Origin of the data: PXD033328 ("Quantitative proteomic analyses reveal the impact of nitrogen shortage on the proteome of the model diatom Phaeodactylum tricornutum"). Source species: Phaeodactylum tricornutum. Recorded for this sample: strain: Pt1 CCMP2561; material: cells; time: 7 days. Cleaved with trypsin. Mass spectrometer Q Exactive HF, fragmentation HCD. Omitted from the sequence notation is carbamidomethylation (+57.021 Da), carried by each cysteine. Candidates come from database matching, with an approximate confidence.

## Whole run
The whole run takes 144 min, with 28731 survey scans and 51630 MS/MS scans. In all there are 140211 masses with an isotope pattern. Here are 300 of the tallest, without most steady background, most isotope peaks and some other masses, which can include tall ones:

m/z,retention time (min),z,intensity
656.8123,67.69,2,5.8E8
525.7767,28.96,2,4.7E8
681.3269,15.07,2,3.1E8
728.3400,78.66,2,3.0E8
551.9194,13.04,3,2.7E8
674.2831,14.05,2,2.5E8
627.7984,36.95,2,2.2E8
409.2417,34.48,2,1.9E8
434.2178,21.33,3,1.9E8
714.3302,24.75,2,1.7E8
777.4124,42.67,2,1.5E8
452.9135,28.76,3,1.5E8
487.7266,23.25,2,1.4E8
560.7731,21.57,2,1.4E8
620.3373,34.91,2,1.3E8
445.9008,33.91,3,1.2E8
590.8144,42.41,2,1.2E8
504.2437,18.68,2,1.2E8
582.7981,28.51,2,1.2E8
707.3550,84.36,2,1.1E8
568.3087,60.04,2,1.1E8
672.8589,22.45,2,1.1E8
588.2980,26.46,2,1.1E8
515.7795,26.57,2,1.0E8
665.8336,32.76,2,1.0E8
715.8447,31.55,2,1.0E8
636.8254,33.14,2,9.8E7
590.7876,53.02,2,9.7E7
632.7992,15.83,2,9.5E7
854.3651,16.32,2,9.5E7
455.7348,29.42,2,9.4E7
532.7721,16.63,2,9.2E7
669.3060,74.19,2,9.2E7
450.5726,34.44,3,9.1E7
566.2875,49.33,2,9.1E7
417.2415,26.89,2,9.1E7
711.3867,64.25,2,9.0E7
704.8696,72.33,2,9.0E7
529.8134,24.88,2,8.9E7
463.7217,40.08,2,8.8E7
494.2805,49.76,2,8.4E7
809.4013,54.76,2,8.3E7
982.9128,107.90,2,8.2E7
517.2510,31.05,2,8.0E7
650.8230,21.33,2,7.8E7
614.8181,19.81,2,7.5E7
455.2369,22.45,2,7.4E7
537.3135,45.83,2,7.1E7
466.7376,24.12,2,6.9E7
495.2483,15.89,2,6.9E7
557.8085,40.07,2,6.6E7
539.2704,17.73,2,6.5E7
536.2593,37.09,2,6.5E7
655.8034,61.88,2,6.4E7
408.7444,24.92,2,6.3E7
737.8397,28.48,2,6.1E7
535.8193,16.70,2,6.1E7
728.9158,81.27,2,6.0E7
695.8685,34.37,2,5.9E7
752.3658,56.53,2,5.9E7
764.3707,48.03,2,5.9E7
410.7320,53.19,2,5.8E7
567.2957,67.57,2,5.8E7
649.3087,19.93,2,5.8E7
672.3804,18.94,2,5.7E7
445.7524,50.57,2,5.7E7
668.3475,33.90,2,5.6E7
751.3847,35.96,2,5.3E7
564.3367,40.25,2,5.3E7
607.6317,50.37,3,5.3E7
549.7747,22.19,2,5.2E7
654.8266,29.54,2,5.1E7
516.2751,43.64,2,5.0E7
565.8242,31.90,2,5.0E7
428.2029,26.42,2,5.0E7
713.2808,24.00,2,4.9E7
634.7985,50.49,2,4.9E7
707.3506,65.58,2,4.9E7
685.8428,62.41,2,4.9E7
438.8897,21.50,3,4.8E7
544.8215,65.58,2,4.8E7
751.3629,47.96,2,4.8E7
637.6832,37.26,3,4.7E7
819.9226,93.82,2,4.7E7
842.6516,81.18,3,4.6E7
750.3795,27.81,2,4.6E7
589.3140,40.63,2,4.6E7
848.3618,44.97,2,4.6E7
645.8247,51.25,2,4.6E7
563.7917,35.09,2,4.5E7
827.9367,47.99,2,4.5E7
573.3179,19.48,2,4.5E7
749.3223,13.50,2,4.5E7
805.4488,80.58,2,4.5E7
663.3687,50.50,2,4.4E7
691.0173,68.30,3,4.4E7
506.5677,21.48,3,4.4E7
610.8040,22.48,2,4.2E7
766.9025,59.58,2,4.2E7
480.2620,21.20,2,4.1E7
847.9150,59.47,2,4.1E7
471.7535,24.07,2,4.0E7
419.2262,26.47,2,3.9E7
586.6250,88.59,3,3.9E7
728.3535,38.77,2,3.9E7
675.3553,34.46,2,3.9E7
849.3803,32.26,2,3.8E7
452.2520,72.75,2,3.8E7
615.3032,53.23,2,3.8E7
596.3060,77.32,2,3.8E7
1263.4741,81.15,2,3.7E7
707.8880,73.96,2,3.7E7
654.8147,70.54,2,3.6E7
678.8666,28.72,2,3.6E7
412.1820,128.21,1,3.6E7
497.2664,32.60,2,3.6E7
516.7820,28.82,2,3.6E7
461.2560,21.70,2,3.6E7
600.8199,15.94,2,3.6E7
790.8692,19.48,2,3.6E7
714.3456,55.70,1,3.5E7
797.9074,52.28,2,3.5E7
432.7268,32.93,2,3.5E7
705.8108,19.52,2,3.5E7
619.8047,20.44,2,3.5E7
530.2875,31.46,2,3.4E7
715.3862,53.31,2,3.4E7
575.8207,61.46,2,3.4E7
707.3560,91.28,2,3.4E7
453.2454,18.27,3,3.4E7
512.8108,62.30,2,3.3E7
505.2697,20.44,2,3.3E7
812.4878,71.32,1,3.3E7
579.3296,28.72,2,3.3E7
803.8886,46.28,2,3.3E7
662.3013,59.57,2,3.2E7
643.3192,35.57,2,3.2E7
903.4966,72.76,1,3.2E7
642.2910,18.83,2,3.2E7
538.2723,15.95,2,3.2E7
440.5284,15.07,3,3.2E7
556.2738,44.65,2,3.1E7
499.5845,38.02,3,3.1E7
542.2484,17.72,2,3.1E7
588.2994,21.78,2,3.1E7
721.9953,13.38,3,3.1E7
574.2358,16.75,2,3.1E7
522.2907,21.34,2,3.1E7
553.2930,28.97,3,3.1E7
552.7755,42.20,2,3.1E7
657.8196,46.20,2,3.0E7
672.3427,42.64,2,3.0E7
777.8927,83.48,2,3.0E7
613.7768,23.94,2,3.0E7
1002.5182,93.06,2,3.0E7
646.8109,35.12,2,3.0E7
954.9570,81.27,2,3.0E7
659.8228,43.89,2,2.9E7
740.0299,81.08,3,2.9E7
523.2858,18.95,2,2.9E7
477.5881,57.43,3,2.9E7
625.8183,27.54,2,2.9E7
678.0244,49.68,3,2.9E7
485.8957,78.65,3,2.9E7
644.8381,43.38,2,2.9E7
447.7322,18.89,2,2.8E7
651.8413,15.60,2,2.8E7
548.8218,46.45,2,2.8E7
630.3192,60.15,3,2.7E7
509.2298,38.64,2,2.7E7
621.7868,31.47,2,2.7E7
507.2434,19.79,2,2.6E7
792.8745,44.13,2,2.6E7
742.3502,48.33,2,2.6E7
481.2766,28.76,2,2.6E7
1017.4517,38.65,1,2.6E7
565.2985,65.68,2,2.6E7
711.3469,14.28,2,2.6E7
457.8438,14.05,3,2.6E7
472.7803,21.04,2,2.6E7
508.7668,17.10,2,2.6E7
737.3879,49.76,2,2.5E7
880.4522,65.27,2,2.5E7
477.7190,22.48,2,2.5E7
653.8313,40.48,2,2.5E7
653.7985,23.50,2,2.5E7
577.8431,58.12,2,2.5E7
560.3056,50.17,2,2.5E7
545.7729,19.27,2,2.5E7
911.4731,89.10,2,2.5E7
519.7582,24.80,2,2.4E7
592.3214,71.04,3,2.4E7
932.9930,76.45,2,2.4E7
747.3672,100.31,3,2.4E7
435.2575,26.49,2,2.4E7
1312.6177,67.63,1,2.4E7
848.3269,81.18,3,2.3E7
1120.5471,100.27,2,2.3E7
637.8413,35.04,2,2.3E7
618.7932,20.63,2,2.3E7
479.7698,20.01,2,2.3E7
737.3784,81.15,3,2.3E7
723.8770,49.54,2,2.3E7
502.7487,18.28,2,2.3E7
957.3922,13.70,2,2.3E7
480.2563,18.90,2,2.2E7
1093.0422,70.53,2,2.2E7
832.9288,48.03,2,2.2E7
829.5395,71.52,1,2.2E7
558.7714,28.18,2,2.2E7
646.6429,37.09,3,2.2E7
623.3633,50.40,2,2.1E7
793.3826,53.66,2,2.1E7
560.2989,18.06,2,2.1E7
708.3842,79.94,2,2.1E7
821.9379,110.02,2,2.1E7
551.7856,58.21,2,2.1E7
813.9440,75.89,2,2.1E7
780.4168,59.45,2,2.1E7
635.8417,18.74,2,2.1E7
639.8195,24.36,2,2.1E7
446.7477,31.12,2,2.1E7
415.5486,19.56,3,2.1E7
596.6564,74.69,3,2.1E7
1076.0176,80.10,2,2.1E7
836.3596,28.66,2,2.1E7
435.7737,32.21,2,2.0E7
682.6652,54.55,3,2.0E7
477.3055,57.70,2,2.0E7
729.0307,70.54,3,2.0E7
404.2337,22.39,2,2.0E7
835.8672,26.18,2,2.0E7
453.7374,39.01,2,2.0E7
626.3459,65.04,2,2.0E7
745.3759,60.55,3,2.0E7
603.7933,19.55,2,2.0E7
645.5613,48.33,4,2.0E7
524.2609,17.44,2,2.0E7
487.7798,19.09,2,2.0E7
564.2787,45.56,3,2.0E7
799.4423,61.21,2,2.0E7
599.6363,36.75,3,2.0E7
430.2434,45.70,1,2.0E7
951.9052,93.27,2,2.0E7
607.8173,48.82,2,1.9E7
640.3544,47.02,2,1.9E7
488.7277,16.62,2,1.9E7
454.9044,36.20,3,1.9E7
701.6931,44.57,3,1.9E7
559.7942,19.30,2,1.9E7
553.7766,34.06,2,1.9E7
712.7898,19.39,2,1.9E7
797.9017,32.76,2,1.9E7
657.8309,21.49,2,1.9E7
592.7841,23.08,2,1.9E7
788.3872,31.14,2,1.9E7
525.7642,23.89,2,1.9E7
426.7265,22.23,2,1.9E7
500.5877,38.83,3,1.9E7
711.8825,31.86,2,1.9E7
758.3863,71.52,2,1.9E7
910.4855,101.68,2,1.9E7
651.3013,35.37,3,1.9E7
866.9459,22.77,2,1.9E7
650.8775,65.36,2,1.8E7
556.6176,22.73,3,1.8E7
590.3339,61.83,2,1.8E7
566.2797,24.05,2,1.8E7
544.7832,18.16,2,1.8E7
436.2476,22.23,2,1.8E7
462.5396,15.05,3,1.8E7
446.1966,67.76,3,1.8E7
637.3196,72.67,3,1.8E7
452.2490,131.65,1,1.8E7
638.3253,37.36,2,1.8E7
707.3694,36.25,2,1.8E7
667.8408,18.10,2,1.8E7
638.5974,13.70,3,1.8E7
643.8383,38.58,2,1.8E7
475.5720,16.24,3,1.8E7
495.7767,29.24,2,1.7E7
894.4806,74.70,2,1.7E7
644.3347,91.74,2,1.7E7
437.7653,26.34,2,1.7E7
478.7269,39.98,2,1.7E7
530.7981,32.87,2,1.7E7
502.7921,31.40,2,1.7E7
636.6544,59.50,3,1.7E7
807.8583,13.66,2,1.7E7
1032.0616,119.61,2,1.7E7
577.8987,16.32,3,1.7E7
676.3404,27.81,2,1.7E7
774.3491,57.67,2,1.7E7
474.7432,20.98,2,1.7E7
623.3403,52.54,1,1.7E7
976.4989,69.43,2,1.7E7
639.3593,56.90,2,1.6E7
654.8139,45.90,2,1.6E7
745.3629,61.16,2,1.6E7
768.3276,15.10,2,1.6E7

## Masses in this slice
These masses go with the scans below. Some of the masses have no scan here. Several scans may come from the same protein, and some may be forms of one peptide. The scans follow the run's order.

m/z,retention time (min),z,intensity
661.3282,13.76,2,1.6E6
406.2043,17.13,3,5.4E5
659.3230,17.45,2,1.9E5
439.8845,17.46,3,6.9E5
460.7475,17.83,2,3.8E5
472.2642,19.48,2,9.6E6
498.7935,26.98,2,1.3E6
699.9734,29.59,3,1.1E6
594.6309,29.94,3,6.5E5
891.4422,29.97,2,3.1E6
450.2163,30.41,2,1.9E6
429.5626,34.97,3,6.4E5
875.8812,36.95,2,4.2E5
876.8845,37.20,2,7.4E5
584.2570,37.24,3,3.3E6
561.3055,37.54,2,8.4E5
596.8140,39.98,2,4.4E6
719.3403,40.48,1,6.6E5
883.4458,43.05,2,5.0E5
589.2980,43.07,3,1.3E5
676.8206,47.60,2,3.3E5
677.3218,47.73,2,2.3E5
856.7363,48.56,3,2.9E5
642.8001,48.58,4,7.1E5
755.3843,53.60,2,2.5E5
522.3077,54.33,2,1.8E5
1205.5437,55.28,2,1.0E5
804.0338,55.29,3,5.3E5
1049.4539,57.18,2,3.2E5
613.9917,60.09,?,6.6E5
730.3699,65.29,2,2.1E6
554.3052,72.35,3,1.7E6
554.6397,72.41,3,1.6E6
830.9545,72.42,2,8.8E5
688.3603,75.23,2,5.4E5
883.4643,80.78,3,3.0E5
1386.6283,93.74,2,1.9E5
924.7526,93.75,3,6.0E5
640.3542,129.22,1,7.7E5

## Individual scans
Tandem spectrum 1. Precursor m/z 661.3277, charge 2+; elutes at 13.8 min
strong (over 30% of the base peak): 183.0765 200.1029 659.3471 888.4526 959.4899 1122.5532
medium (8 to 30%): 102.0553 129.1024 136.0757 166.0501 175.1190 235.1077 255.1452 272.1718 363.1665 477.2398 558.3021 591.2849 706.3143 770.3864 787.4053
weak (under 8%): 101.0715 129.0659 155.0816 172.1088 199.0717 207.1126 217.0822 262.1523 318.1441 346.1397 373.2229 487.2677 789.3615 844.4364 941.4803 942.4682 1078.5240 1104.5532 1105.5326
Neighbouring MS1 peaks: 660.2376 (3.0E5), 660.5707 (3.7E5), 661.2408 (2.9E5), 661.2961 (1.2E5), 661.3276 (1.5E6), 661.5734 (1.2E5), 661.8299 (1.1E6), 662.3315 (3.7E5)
Top candidate: AQYATQTANTPR
Posterior probability: 0.99
Ions assigned:
101.0715: immonium Q
136.0757: immonium Y
172.1088: a2+
175.1190: y1+
183.0765: b2-NH3+
200.1029: b2+
207.1126: int YA-CO
235.1077: int YA
255.1452: y2-NH3+
272.1718: y2+
346.1397: b3-NH3+
363.1665: b3+
373.2229: y3+
487.2677: y4+
558.3021: y5+
659.3471: y6+
770.3864: y7-NH3+
787.4053: y7+
888.4526: y8+
941.4803: y9-H2O+
942.4682: y9-NH3+
959.4899: y9+
1104.5532: y10-H2O+
1105.5326: y10-NH3+
1122.5532: y10+

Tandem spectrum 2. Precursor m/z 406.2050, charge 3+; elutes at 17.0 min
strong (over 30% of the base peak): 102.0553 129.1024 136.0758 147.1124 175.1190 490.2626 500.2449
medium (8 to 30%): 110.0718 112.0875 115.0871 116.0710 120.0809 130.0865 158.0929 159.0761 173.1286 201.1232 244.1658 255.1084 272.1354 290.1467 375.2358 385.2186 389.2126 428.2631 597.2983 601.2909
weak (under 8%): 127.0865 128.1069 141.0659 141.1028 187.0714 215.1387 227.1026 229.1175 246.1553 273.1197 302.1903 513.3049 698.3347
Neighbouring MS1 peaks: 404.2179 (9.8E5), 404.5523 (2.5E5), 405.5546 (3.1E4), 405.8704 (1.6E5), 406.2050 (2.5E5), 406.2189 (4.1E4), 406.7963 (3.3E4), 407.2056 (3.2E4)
Top candidate: DRLDPETVDR with an M+1 precursor
Posterior probability: 0.99
Ions assigned:
102.0553: immonium E
112.0875: immonium R-NH3
158.0929: y1-NH3+
173.1286: int TV-CO
175.1190: y1+
201.1232: int TV
227.1026: int PE
229.1175: int LD
255.1084: b2-NH3+
272.1354: b2+
273.1197: y2-NH3+
290.1467: y2+
385.2186: b3+
389.2126: y3+
490.2626: y4+
500.2449: b4+
597.2983: b5+
601.2909: y5-H2O+

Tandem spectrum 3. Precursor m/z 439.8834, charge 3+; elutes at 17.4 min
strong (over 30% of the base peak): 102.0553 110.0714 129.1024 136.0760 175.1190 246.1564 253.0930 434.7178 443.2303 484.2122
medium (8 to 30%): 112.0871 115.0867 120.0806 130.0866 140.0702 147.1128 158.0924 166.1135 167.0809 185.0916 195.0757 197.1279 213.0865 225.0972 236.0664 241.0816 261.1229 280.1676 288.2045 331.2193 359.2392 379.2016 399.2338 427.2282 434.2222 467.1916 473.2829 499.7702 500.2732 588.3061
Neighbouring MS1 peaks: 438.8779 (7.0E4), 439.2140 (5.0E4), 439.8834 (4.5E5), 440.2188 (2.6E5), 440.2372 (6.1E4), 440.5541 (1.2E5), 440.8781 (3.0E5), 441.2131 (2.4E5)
Top candidate: ETDRIDDNLAR
Posterior probability: 0.99
Ions assigned:
102.0553: a1+
112.0871: immonium R-NH3
158.0924: y1-NH3+
175.1190: y1+
213.0865: b2-H2O+
246.1564: y2+
359.2392: y3+
473.2829: y4+
484.2122: b4-H2O+
588.3061: y5+

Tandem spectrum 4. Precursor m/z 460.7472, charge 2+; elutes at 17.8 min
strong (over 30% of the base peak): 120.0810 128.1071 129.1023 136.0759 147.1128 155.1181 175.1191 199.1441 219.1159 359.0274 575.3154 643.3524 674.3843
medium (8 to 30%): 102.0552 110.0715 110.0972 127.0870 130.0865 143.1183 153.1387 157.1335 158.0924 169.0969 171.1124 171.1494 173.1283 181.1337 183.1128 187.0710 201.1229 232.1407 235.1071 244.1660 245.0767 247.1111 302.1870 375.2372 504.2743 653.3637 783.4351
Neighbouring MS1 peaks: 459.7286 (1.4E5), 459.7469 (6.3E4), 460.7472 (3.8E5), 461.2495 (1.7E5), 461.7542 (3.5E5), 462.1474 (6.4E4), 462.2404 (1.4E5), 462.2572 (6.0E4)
Top candidate: M(+15.99)VVAESIR
Posterior probability: 0.99
Ions assigned:
102.0552: immonium E
158.0924: y1-NH3+
175.1191: y1+
183.1128: b2-CH4SO+
219.1159: a2+
247.1111: b2+
375.2372: y3+
504.2743: y4+
575.3154: y5+
674.3843: y6+

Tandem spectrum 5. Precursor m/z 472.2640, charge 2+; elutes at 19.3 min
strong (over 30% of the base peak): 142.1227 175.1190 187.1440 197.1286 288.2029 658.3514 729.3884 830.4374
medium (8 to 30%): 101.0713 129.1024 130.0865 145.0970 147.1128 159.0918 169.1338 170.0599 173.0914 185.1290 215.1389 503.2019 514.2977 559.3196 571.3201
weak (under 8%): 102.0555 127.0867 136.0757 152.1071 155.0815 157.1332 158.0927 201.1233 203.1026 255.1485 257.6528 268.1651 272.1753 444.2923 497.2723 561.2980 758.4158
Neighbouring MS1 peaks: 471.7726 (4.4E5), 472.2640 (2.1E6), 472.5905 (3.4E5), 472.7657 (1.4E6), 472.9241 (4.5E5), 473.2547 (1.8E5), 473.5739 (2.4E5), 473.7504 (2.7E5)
Top candidate: ITASGPELR
Posterior probability: 0.99
Ions assigned:
102.0555: immonium E
127.0867: int GP-CO
145.0970: int TA-CO
155.0815: int GP
158.0927: y1-NH3+
173.0914: int TA
175.1190: y1+
187.1440: a2+
197.1286: b2-H2O+
215.1389: b2+
257.6528: y4++
268.1651: b3-H2O+
288.2029: y2+
497.2723: y4-NH3+
514.2977: y4+
571.3201: y5+
658.3514: y6+
729.3884: y7+
830.4374: y8+

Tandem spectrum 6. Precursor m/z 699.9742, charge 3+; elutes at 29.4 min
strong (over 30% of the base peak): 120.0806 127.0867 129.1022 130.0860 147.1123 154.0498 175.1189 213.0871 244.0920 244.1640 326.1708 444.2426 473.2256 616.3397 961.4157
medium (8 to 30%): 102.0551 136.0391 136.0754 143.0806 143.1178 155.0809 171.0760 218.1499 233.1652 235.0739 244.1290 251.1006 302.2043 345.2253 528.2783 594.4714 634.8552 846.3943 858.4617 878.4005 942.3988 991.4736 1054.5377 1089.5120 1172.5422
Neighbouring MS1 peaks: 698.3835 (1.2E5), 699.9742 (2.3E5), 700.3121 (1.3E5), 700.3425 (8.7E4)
Top candidate: SM(+15.99)DGVENLM(+15.99)KDDDAAEAVR
Posterior probability: 0.90
Ions assigned:
102.0551: immonium E
171.0760: b2-CH4SO+
175.1189: y1+
235.0739: b2+
345.2253: y3+
528.2783: y5-NH3+
616.3397: y6+
846.3943: y8+
961.4157: y9+
1089.5120: y10+

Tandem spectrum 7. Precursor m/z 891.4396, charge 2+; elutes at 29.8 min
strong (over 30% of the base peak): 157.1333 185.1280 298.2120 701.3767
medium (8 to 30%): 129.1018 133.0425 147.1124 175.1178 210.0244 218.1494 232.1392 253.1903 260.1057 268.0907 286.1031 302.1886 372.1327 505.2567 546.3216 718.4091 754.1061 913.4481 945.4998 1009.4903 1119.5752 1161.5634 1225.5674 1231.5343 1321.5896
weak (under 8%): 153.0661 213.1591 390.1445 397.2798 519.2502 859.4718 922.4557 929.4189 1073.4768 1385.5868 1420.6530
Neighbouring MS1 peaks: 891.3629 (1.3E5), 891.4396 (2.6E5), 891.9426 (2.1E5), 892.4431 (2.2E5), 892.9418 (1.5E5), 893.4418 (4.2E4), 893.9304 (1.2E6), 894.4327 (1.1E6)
Top candidate: AIIVCSESGM(+15.99)TATQVAK
Posterior probability: 0.99
Ions assigned:
129.1018: y1-H2O+
133.0425: immonium C(cam)
147.1124: y1+
157.1333: a2+
185.1280: b2+
213.1591: int IV
218.1494: y2+
260.1057: int VC
298.2120: b3+
397.2798: b4+
505.2567: y10++
546.3216: y5+
701.3767: y7-NH3+
718.4091: y7+
922.4557: y9+
945.4998: y10-CH4SO+
1009.4903: y10+
1161.5634: y12-CH4SO+
1225.5674: y12+
1385.5868: y13+

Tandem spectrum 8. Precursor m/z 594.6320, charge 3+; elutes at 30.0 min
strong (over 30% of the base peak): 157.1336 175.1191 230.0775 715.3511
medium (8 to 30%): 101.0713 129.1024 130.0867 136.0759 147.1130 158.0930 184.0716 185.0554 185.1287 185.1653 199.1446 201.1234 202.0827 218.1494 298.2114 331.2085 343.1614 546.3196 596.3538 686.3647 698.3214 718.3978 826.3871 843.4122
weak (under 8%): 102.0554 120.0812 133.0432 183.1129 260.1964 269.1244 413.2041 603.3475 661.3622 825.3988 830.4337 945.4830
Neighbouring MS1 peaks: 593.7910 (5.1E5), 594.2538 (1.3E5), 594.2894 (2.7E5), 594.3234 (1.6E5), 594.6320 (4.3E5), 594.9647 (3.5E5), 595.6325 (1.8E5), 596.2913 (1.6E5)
Same neutral mass as scan 7, at another charge and at about the same time. The peaks in common include that scan's b2+, b3+, y1+, y2+, y5+ and y7+.
Top candidate: AIIVCSESGM(+15.99)TATQVAK
Posterior probability: 0.90
Ions assigned:
101.0713: immonium Q
102.0554: immonium E
129.1024: y1-H2O+
130.0867: y1-NH3+
133.0432: immonium C(cam)
147.1130: y1+
157.1336: a2+
185.1287: b2+
201.1234: y2-NH3+
218.1494: y2+
298.2114: b3+
546.3196: y5+
718.3978: y7+

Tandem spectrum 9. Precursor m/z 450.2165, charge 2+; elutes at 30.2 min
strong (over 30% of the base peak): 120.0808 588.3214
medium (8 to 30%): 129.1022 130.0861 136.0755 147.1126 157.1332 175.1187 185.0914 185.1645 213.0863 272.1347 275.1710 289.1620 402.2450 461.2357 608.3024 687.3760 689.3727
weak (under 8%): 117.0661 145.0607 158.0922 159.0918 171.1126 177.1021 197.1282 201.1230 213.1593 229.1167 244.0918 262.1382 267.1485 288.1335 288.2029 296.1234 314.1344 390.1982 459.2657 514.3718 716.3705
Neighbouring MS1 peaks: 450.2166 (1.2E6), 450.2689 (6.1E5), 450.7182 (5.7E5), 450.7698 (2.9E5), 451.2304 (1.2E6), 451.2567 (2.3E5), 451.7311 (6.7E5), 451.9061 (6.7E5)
Top candidate: SGFFADGAK
Posterior probability: 0.99
Ions assigned:
117.0661: a2+
120.0808: immonium F
129.1022: y1-H2O+
130.0861: y1-NH3+
145.0607: b2+
147.1126: y1+
201.1230: y2-NH3+
244.0918: int ADG
275.1710: y3+
390.1982: y4+
461.2357: y5+
608.3024: y6+

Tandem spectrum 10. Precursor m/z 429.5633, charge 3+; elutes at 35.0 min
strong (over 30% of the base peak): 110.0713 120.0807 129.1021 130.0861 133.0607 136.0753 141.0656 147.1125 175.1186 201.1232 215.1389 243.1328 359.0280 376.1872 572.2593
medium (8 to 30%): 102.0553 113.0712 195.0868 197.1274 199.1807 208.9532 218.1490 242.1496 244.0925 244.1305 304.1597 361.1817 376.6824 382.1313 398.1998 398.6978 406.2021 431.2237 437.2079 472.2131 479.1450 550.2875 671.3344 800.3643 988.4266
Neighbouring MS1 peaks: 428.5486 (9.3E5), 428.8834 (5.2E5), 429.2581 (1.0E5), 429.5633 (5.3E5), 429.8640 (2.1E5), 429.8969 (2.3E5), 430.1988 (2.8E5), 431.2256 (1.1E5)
Top candidate: VFGHADVTELAK
Posterior probability: 0.90
Ions assigned:
102.0553: immonium E
110.0713: immonium H
120.0807: immonium F
129.1021: y1-H2O+
130.0861: y1-NH3+
147.1125: y1+
201.1232: y2-NH3+
218.1490: y2+
304.1597: b3+

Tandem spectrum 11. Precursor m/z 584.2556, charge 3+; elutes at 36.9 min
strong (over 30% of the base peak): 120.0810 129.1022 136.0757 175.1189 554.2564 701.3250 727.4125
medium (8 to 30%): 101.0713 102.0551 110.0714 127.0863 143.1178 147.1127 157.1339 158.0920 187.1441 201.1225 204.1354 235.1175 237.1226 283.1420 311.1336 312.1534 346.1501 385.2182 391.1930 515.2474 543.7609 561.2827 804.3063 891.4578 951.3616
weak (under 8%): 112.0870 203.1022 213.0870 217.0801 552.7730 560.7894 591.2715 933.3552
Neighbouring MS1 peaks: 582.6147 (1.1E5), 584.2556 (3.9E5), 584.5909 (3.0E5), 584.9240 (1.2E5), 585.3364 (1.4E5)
Top candidate: HPEEVDDEVFYSER
Posterior probability: 0.90
Ions assigned:
102.0551: immonium E
110.0714: immonium H
112.0870: immonium R-NH3
120.0810: immonium F
136.0757: immonium Y
158.0920: y1-NH3+
175.1189: y1+
217.0801: int SE
235.1175: b2+
346.1501: b3-H2O+
391.1930: y3+
554.2564: y4+
701.3250: y5+
933.3552: b8-H2O+
951.3616: b8+

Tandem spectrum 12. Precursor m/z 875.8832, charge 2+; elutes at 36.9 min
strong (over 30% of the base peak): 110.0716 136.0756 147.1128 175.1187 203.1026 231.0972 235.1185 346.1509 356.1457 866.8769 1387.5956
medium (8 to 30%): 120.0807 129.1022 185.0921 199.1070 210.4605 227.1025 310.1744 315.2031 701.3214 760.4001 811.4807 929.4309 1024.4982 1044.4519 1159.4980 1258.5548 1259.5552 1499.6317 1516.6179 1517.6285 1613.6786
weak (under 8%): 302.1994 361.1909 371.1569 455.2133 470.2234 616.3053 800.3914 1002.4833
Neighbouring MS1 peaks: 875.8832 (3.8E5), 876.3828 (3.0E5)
The same neutral mass as scan 11, in a different charge state and at about the same time. Shared peaks include that scan's b2+, y1+ and y5+.
Top candidate: HPEEVDDEVFYSER
Posterior probability: 0.99
Ions assigned:
110.0716: immonium H
120.0807: immonium F
136.0756: immonium Y
175.1187: y1+
199.1070: int PE-CO
227.1025: int PE
235.1185: b2+
346.1509: b3-H2O+
356.1457: int PEE
455.2133: int PEEV
701.3214: y5+
800.3914: y6+
866.8769: p-H2O++
929.4309: y7+
1044.4519: y8+
1159.4980: y9+
1258.5548: y10+
1387.5956: y11+
1499.6317: y12-NH3+
1516.6179: y12+
1517.6285: y12+ 13C
1613.6786: y13+

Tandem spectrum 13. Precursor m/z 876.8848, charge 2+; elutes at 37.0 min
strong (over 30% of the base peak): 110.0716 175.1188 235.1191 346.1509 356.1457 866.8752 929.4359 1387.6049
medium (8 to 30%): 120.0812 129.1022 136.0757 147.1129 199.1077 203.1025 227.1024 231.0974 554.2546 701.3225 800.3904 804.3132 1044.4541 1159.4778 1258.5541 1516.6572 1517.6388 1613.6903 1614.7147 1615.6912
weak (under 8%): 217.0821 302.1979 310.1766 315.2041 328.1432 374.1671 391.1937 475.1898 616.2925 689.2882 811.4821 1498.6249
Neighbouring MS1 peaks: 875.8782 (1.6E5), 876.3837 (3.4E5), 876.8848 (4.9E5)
Top candidate: HPEEVDDEVFYSER with an M+2 precursor
Posterior probability: 0.99
Ions assigned:
110.0716: immonium H
120.0812: immonium F
136.0757: immonium Y
175.1188: y1+
199.1077: int PE-CO
217.0821: int SE
227.1024: int PE
235.1191: b2+
346.1509: b3-H2O+
356.1457: int PEE
374.1671: y3-NH3+
391.1937: y3+
475.1898: b4-H2O+
554.2546: y4+
689.2882: b6-H2O+
701.3225: y5+
800.3904: y6+
804.3132: b7-H2O+
866.8752: p-H2O++
929.4359: y7+
1044.4541: y8+
1159.4778: y9+
1258.5541: y10+
1387.6049: y11+
1498.6249: y12-H2O+
1516.6572: y12+
1613.6903: y13+

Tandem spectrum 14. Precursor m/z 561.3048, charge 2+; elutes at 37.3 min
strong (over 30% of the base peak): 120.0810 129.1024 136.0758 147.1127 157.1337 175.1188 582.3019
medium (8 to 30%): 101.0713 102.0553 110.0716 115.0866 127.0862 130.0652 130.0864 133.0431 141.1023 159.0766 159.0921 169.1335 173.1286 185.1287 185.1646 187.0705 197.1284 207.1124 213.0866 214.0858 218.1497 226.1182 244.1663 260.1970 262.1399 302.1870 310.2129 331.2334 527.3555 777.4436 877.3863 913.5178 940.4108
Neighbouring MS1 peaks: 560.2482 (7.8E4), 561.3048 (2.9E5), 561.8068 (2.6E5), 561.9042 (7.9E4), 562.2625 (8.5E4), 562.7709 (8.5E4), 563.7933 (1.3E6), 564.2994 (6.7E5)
Top candidate: LACSYPVLAK
Posterior probability: 0.99
Ions assigned:
129.1024: y1-H2O+
130.0864: y1-NH3+
133.0431: immonium C(cam)
136.0758: immonium Y
147.1127: y1+
157.1337: a2+
185.1287: b2+
218.1497: y2+
310.2129: int PVL
331.2334: y3+
527.3555: y5+
777.4436: y7+

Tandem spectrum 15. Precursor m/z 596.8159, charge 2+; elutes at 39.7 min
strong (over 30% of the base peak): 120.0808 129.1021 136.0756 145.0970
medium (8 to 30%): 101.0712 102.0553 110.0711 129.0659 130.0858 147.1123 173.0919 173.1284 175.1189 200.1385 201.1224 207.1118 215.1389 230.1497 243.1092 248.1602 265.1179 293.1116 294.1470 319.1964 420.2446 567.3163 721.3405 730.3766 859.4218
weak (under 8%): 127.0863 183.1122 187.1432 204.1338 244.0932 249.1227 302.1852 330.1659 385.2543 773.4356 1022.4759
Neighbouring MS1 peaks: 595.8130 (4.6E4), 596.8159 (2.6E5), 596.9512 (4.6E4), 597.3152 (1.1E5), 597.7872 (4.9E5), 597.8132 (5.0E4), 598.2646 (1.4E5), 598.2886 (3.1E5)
Top candidate: GANITLDTIM(+15.99)K
Posterior probability: 0.90
Ions assigned:
101.0712: a2+
129.0659: b2+
129.1021: y1-H2O+
130.0858: y1-NH3+
147.1123: y1+
230.1497: y2-CH4SO+
243.1092: b3+
294.1470: y2+
773.4356: y7-CH4SO+
Probably co-isolated: TAYEYFTATK, charge 2, m/z 597.79; its peaks: b2+ 173.0919, y2+ 248.1602, y3+ 319.1964, y4+ 420.2446, y5+ 567.3163, y6+ 730.3766, y7+ 859.4218, y8+ 1022.4759

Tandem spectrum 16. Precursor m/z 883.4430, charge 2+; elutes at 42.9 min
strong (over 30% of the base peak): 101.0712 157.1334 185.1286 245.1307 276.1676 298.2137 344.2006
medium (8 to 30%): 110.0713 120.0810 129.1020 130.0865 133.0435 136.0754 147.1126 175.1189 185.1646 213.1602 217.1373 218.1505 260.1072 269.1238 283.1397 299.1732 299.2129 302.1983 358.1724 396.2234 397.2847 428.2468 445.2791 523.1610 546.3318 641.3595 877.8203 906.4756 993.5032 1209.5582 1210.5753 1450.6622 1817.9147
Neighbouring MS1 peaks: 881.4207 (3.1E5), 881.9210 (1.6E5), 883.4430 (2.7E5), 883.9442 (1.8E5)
Compared with scan 7, the neutral mass is about 15.99 Da lighter. Recurring here: that scan's b2+, b3+, b4+, y1+, y2+ and y5+. Shifted by that mass: scan 7's y9+ to 906.4756, y10+ to 993.5032, y12+ to 1209.5582.
Top candidate: AIIVCSESGMTATQVAK
Posterior probability: 0.99
Ions assigned:
101.0712: immonium Q
129.1020: y1-H2O+
130.0865: y1-NH3+
133.0435: immonium C(cam)
147.1126: y1+
157.1334: a2+
185.1286: b2+
185.1646: int IV-CO
213.1602: int IV
218.1505: y2+
260.1072: int VC
298.2137: b3+
299.1732: int QVA
397.2847: b4+
428.2468: y4-NH3+
445.2791: y4+
546.3318: y5+
906.4756: y9+
993.5032: y10+
1209.5582: y12+
1450.6622: y14-H2O+

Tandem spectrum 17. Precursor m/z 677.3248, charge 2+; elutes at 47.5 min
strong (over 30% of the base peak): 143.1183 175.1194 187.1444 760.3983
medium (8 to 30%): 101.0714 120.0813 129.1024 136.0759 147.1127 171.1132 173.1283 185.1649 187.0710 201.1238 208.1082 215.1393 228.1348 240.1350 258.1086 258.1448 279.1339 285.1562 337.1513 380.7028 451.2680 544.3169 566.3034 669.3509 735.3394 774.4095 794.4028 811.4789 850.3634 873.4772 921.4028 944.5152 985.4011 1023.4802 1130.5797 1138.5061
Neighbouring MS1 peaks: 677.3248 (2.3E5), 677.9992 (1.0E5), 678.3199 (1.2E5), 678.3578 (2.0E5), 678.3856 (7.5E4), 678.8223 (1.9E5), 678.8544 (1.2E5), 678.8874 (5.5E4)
Top candidate: TIDNDIDYIDR with an M+1 precursor
Posterior probability: 0.99
Ions assigned:
136.0759: immonium Y
175.1194: y1+
187.1444: a2+
215.1393: b2+
566.3034: y4+
794.4028: y6+
1023.4802: y8+
1138.5061: y9+

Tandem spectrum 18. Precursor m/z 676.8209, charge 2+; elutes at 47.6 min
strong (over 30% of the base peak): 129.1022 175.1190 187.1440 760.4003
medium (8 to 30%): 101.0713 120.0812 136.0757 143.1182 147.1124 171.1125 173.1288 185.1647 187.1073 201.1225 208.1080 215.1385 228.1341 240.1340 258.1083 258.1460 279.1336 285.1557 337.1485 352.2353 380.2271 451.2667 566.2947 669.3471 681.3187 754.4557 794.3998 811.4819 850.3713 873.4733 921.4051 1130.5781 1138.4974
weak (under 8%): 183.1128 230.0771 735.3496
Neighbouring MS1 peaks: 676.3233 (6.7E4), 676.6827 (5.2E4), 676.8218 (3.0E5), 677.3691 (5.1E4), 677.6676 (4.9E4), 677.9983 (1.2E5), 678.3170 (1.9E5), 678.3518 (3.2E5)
Top candidate: TIDNDIDYIDR
Posterior probability: 0.99
Ions assigned:
136.0757: immonium Y
175.1190: y1+
187.1440: a2+
215.1385: b2+
566.2947: y4+
681.3187: y5+
794.3998: y6+
1138.4974: y9+

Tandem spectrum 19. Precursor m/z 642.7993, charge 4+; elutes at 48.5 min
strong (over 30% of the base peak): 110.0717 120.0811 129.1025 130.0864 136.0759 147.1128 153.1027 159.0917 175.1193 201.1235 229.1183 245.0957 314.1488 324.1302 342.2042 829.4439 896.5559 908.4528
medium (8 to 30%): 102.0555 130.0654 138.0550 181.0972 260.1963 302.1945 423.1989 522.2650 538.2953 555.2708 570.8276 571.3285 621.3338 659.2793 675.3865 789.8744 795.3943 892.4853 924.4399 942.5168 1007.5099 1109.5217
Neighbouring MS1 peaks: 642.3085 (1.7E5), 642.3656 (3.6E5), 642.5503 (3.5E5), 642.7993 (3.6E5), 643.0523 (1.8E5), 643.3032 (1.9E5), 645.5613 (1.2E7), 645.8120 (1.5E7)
Top candidate: DAHVVVTDTWVSM(+15.99)GQEEEYAKR with an M+2 precursor
Posterior probability: 0.90
Ions assigned:
102.0555: immonium E
110.0717: immonium H
136.0759: immonium Y
159.0917: immonium W
175.1193: y1+
324.1302: b3+
423.1989: b4+
522.2650: b5+
555.2708: y9++
621.3338: b6+
795.3943: y6+
924.4399: y7+
1109.5217: y9+

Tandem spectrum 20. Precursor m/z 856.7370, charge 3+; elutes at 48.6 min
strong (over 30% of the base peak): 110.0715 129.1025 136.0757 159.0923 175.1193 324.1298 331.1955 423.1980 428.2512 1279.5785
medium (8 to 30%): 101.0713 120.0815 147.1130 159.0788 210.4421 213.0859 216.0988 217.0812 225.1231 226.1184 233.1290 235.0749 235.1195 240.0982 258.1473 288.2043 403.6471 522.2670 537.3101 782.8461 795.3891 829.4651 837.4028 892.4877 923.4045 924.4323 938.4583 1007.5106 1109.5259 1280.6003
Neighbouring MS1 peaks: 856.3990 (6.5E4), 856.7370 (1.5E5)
Top candidate: DAHVVVTDTWVSM(+15.99)GQEEEYAKR with an M+2 precursor
Posterior probability: 0.90
Ions assigned:
101.0713: immonium Q
110.0715: immonium H
136.0757: immonium Y
159.0788: a2+
159.0923: immonium W
175.1193: y1+
217.0812: int TD
235.0749: int SM(+15.99)
324.1298: b3+
423.1980: b4+
522.2670: b5+
537.3101: y4+
795.3891: y6+
837.4028: b8+
924.4323: y7+
938.4583: b9+
1109.5259: y9+

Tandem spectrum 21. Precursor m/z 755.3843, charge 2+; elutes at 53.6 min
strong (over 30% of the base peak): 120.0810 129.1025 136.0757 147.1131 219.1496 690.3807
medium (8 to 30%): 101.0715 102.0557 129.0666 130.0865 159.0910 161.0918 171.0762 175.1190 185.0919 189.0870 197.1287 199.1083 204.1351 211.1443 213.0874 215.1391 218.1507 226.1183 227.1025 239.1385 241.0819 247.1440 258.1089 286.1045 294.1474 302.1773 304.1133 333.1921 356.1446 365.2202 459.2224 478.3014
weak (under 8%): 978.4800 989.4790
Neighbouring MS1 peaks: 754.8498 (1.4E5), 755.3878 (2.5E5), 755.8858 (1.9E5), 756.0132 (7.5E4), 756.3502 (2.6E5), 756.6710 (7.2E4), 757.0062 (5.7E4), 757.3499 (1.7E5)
Top candidate: FVQEQSTPDLFAK
Posterior probability: 0.99
Ions assigned:
101.0715: immonium Q
102.0557: immonium E
120.0810: immonium F
129.1025: y1-H2O+
130.0865: y1-NH3+
147.1131: y1+
218.1507: y2+
219.1496: a2+
247.1440: b2+
365.2202: y3+
478.3014: y4+
690.3807: y6+
989.4790: y9-NH3+

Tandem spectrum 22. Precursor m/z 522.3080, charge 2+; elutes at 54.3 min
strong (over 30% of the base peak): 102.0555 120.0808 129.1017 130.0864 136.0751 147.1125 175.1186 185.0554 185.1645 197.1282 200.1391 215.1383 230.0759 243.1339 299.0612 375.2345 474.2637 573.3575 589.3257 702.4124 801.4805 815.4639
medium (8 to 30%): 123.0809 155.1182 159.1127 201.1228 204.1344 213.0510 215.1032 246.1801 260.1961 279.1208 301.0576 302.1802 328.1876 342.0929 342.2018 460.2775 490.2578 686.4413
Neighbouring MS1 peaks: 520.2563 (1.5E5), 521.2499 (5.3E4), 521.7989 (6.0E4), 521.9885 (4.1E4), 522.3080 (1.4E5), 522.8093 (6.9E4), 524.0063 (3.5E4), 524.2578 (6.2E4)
Top candidate: ELVLVDTVR
Posterior probability: 0.99
Ions assigned:
102.0555: a1+
175.1186: y1+
215.1383: a2+
243.1339: b2+
328.1876: int LVD
342.2018: b3+
375.2345: y3+
490.2578: y4+
589.3257: y5+
702.4124: y6+
801.4805: y7+

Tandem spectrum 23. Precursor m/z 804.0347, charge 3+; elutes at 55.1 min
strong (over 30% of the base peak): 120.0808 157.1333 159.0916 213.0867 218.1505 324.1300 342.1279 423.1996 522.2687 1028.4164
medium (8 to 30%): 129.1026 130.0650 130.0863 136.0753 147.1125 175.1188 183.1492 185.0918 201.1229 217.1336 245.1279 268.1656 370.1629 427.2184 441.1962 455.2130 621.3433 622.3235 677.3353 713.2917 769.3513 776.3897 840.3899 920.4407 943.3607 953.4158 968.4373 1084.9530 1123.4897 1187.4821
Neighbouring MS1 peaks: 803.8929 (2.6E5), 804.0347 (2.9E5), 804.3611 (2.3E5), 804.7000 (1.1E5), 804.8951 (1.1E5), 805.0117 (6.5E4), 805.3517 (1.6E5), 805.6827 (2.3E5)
Top candidate: DAHVVVTDTWVSM(+15.99)GQEEEYAK
Posterior probability: 0.90
Ions assigned:
129.1026: y1-H2O+
130.0863: y1-NH3+
136.0753: immonium Y
147.1125: y1+
159.0916: immonium W
201.1229: y2-NH3+
218.1505: y2+
324.1300: b3+
423.1996: b4+
522.2687: b5+
621.3433: b6+
920.4407: b9-H2O+
953.4158: y8+
1123.4897: b20-H2O++
1187.4821: y10+

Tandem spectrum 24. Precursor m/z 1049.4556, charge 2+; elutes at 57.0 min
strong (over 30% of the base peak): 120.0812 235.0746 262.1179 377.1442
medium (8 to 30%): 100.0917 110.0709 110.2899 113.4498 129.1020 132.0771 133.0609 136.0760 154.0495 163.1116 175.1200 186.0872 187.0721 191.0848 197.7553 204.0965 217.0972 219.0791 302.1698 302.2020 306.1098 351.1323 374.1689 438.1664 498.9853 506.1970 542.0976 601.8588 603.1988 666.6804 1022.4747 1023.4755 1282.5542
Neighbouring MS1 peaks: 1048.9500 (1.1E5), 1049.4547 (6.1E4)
Top candidate: SM(+15.99)DGVENLM(+15.99)KDDDAAEAVR
Posterior probability: 0.60
Lower-ranked matches: other, 0.40
Ions assigned:
175.1200: y1+
235.0746: b2+
506.1970: b5+

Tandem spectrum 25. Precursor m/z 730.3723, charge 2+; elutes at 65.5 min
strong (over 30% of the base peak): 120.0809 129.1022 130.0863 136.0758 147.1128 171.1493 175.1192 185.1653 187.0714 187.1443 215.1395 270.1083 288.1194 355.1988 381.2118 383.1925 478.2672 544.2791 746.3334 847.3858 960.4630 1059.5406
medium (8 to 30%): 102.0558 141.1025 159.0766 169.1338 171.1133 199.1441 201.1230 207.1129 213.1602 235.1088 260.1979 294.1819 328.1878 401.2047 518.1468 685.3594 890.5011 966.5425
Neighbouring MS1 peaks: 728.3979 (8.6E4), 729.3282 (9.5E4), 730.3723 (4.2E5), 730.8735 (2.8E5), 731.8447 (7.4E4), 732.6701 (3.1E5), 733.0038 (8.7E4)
Top candidate: GETIVLTSDYSFK
Posterior probability: 0.99
Ions assigned:
102.0558: immonium E
120.0809: immonium F
129.1022: y1-H2O+
130.0863: y1-NH3+
136.0758: immonium Y
147.1128: y1+
159.0766: a2+
185.1653: int IV-CO
187.0714: b2+
187.1443: int TI-CO
207.1129: int SF-CO
213.1602: int IV
215.1395: int TI
235.1088: int SF
270.1083: b3-H2O+
288.1194: b3+
294.1819: y2+
381.2118: y3+
383.1925: b4-H2O+
401.2047: b4+
544.2791: y4+
746.3334: y6+
847.3858: y7+
960.4630: y8+
1059.5406: y9+

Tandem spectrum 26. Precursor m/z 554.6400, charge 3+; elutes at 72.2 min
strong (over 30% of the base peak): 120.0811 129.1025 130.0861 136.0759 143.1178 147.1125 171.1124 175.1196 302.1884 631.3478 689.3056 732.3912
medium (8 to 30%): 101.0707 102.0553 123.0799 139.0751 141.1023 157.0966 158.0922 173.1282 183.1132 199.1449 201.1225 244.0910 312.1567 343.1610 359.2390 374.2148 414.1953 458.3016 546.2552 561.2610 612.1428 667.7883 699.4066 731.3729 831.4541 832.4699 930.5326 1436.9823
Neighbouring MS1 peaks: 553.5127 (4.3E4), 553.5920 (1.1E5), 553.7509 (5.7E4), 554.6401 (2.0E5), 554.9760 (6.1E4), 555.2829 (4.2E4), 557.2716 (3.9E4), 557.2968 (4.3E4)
Top candidate: AVAGDAFVVVTGTVAQR with an M+1 precursor
Posterior probability: 0.99
Ions assigned:
101.0707: immonium Q
120.0811: immonium F
143.1178: a2+
158.0922: y1-NH3+
171.1124: b2+
173.1282: int VT-CO
175.1196: y1+
183.1132: int VT-H2O
199.1449: int VV
201.1225: int VT
244.0910: int AGD
343.1610: int VAGD
374.2148: y3+
414.1953: b5+
631.3478: y6+
731.3729: b8+
732.3912: y7+
831.4541: y8+
930.5326: y9+

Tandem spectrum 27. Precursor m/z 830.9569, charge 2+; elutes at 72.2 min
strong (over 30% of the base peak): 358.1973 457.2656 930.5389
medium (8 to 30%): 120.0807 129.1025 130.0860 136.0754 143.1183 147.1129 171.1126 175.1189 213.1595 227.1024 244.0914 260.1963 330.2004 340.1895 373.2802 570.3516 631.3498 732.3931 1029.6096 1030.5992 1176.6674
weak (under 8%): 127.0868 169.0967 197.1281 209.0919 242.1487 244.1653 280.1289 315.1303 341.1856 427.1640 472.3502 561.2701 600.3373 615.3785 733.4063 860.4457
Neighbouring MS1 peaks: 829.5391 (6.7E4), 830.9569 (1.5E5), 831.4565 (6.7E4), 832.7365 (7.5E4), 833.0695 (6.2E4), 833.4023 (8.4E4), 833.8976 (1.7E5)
Top candidate: AVAGDAFVVVTGTVAQR
Posterior probability: 0.99
Ions assigned:
120.0807: immonium F
143.1183: a2+
171.1126: b2+
175.1189: y1+
242.1487: b3+
244.0914: int AGD
315.1303: int AGDA
457.2656: y9-NH3++
631.3498: y6+
732.3931: y7+
930.5389: y9+
1029.6096: y10+
1176.6674: y11+

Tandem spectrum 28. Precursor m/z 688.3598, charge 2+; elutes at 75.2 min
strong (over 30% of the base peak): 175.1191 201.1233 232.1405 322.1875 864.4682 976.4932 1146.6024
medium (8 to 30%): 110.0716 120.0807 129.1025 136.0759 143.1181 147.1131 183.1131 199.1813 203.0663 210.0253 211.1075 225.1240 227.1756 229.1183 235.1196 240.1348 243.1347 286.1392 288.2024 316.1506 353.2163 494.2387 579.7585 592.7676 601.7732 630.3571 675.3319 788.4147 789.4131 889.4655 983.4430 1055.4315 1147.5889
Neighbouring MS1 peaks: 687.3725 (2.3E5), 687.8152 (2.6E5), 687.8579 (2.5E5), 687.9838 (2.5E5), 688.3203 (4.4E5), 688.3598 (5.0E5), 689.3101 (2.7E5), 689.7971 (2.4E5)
Top candidate: EVGISTLEELER with an M+1 precursor
Posterior probability: 0.99
Ions assigned:
175.1191: y1+
201.1233: a2+
211.1075: b2-H2O+
229.1183: b2+
286.1392: b3+
675.3319: y5+
788.4147: y6+
789.4131: y6+ 13C
889.4655: y7+
976.4932: y8+
1146.6024: y10+

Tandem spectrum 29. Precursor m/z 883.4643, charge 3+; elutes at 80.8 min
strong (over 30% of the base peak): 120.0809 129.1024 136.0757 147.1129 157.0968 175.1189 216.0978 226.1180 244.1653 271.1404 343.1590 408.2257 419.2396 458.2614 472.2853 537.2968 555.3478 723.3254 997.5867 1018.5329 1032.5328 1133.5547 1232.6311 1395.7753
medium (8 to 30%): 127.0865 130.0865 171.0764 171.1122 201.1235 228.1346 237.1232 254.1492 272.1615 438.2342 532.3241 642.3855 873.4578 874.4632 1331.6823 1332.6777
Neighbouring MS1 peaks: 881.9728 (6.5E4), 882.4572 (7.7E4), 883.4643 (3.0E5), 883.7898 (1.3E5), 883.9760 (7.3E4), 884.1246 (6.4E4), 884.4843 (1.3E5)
Top candidate: LASLDQTLKM(+15.99)LSADLKALESEQ(+0.98)AR
Posterior probability: 0.50
Lower-ranked matches: other, 0.50
Ions assigned:
175.1189: y1+
244.1653: a3+
254.1492: b3-H2O+
272.1615: b3+
1032.5328: y9+
1232.6311: y22++
1331.6823: y12+
1332.6777: y12+ 13C

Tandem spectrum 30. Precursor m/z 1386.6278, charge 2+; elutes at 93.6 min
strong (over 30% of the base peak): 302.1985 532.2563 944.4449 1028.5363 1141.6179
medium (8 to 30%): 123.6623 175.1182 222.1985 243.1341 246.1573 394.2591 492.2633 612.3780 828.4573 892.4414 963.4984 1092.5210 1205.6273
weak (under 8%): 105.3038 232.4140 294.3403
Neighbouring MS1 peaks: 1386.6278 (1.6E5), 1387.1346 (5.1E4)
Top candidate: IENQEGM(+15.99)DNYDEILEATDAIM(+15.99)VAR
Posterior probability: 0.90
Ions assigned:
175.1182: y1+
243.1341: b2+
246.1573: y2+
492.2633: y4+
828.4573: y8-CH4SO+
892.4414: y8+
963.4984: y9+
1028.5363: y10-CH4SO+
1092.5210: y10+
1141.6179: y11-CH4SO+
1205.6273: y11+

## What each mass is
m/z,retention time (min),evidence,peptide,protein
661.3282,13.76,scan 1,AQYATQTANTPR,ornithine carbamoyltransferase (B7GBF1)
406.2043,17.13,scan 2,DRLDPETVDR with an M+1 precursor,DUF2267 domain-containing protein (A0A8J9TGE1)
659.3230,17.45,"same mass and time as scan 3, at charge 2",ETDRIDDNLAR,t-SNARE coiled-coil homology domain-containing protein (A0A8J9X4N2)
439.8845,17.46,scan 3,ETDRIDDNLAR,t-SNARE coiled-coil homology domain-containing protein (A0A8J9X4N2)
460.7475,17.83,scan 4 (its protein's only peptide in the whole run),M(+15.99)VVAESIR,Replication protein A C-terminal domain-containing protein (A0A8J9TE71) (rests on one peptide)
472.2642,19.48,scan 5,ITASGPELR,PK2
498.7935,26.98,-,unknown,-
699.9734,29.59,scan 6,SM(+15.99)DGVENLM(+15.99)KDDDAAEAVR,DUF2267 domain-containing protein (A0A8J9TGE1)
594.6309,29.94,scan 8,AIIVCSESGM(+15.99)TATQVAK,PK2
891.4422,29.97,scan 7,AIIVCSESGM(+15.99)TATQVAK,PK2
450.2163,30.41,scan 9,SGFFADGAK,PK2
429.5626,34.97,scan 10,VFGHADVTELAK,ornithine carbamoyltransferase (B7GBF1)
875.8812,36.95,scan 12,HPEEVDDEVFYSER,ornithine carbamoyltransferase (B7GBF1)
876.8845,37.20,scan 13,HPEEVDDEVFYSER with an M+2 precursor,ornithine carbamoyltransferase (B7GBF1)
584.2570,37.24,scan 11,HPEEVDDEVFYSER,ornithine carbamoyltransferase (B7GBF1)
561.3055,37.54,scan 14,LACSYPVLAK,PK2
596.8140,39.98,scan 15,GANITLDTIM(+15.99)K,PK2
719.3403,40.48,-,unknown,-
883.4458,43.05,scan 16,AIIVCSESGMTATQVAK,PK2
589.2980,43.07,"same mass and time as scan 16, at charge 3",AIIVCSESGMTATQVAK,PK2
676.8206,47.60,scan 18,TIDNDIDYIDR,Pyrophosphate-dependent phosphofructose kinase (B7GE27)
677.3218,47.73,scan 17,TIDNDIDYIDR with an M+1 precursor,Pyrophosphate-dependent phosphofructose kinase (B7GE27)
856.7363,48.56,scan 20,DAHVVVTDTWVSM(+15.99)GQEEEYAKR with an M+2 precursor,ornithine carbamoyltransferase (B7GBF1)
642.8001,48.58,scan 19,DAHVVVTDTWVSM(+15.99)GQEEEYAKR with an M+2 precursor,ornithine carbamoyltransferase (B7GBF1)
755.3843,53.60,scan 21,FVQEQSTPDLFAK,DUF2267 domain-containing protein (A0A8J9TGE1)
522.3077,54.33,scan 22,ELVLVDTVR,Pyrophosphate-dependent phosphofructose kinase (B7GE27)
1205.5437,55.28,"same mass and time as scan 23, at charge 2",DAHVVVTDTWVSM(+15.99)GQEEEYAK,ornithine carbamoyltransferase (B7GBF1)
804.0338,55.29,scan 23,DAHVVVTDTWVSM(+15.99)GQEEEYAK,ornithine carbamoyltransferase (B7GBF1)
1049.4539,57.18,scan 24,SM(+15.99)DGVENLM(+15.99)KDDDAAEAVR (uncertain),"DUF2267 domain-containing protein (A0A8J9TGE1), if the peptide is right"
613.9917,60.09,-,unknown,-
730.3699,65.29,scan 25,GETIVLTSDYSFK,PK2
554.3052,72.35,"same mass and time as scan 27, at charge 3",AVAGDAFVVVTGTVAQR,PK2
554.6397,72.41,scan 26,AVAGDAFVVVTGTVAQR with an M+1 precursor,PK2
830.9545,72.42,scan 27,AVAGDAFVVVTGTVAQR,PK2
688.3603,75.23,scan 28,EVGISTLEELER with an M+1 precursor,t-SNARE coiled-coil homology domain-containing protein (A0A8J9X4N2)
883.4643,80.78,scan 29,LASLDQTLKM(+15.99)LSADLKALESEQ(+0.98)AR (uncertain),"t-SNARE coiled-coil homology domain-containing protein (A0A8J9X4N2), if the peptide is right"
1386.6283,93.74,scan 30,IENQEGM(+15.99)DNYDEILEATDAIM(+15.99)VAR,PK2
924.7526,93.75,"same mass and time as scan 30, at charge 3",IENQEGM(+15.99)DNYDEILEATDAIM(+15.99)VAR,PK2
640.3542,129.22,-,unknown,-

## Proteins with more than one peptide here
- Scans 1, 10, 11, 12, 13, 19, 20 and 23: 5 peptides of ornithine carbamoyltransferase (PHATRDRAFT_30514, B7GBF1). These scans cover residues 67-78, 145-156, 261-282 and 312-325 of its 351 residues.
- Scans 2, 6 and 21: 3 peptides of DUF2267 domain-containing protein (PTTT1_LOCUS55630, A0A8J9TGE1). These scans cover residues 29-41, 44-62 and 148-157 of its 176 residues. Scan 24 may belong here too.
- Scans 3 and 28: 2 peptides of t-SNARE coiled-coil homology domain-containing protein (PTTT1_LOCUS22175, A0A8J9X4N2). These scans cover residues 155-166 and 177-187 of its 258 residues. Scan 29 may belong here too.
- Scans 5, 7, 8, 9, 14, 15, 16, 25, 26, 27 and 30: 8 peptides of Pyruvate kinase (PK2, Q2TSW9). These scans cover residues 8-27, 106-114, 121-133, 139-148, 256-279, 415-431 and 486-502 of its 513 residues.
- Scans 17, 18 and 22: 2 peptides of Pyrophosphate-dependent phosphofructose kinase (PFK_1, B7GE27). These scans cover residues 156-164 and 319-329 of its 563 residues.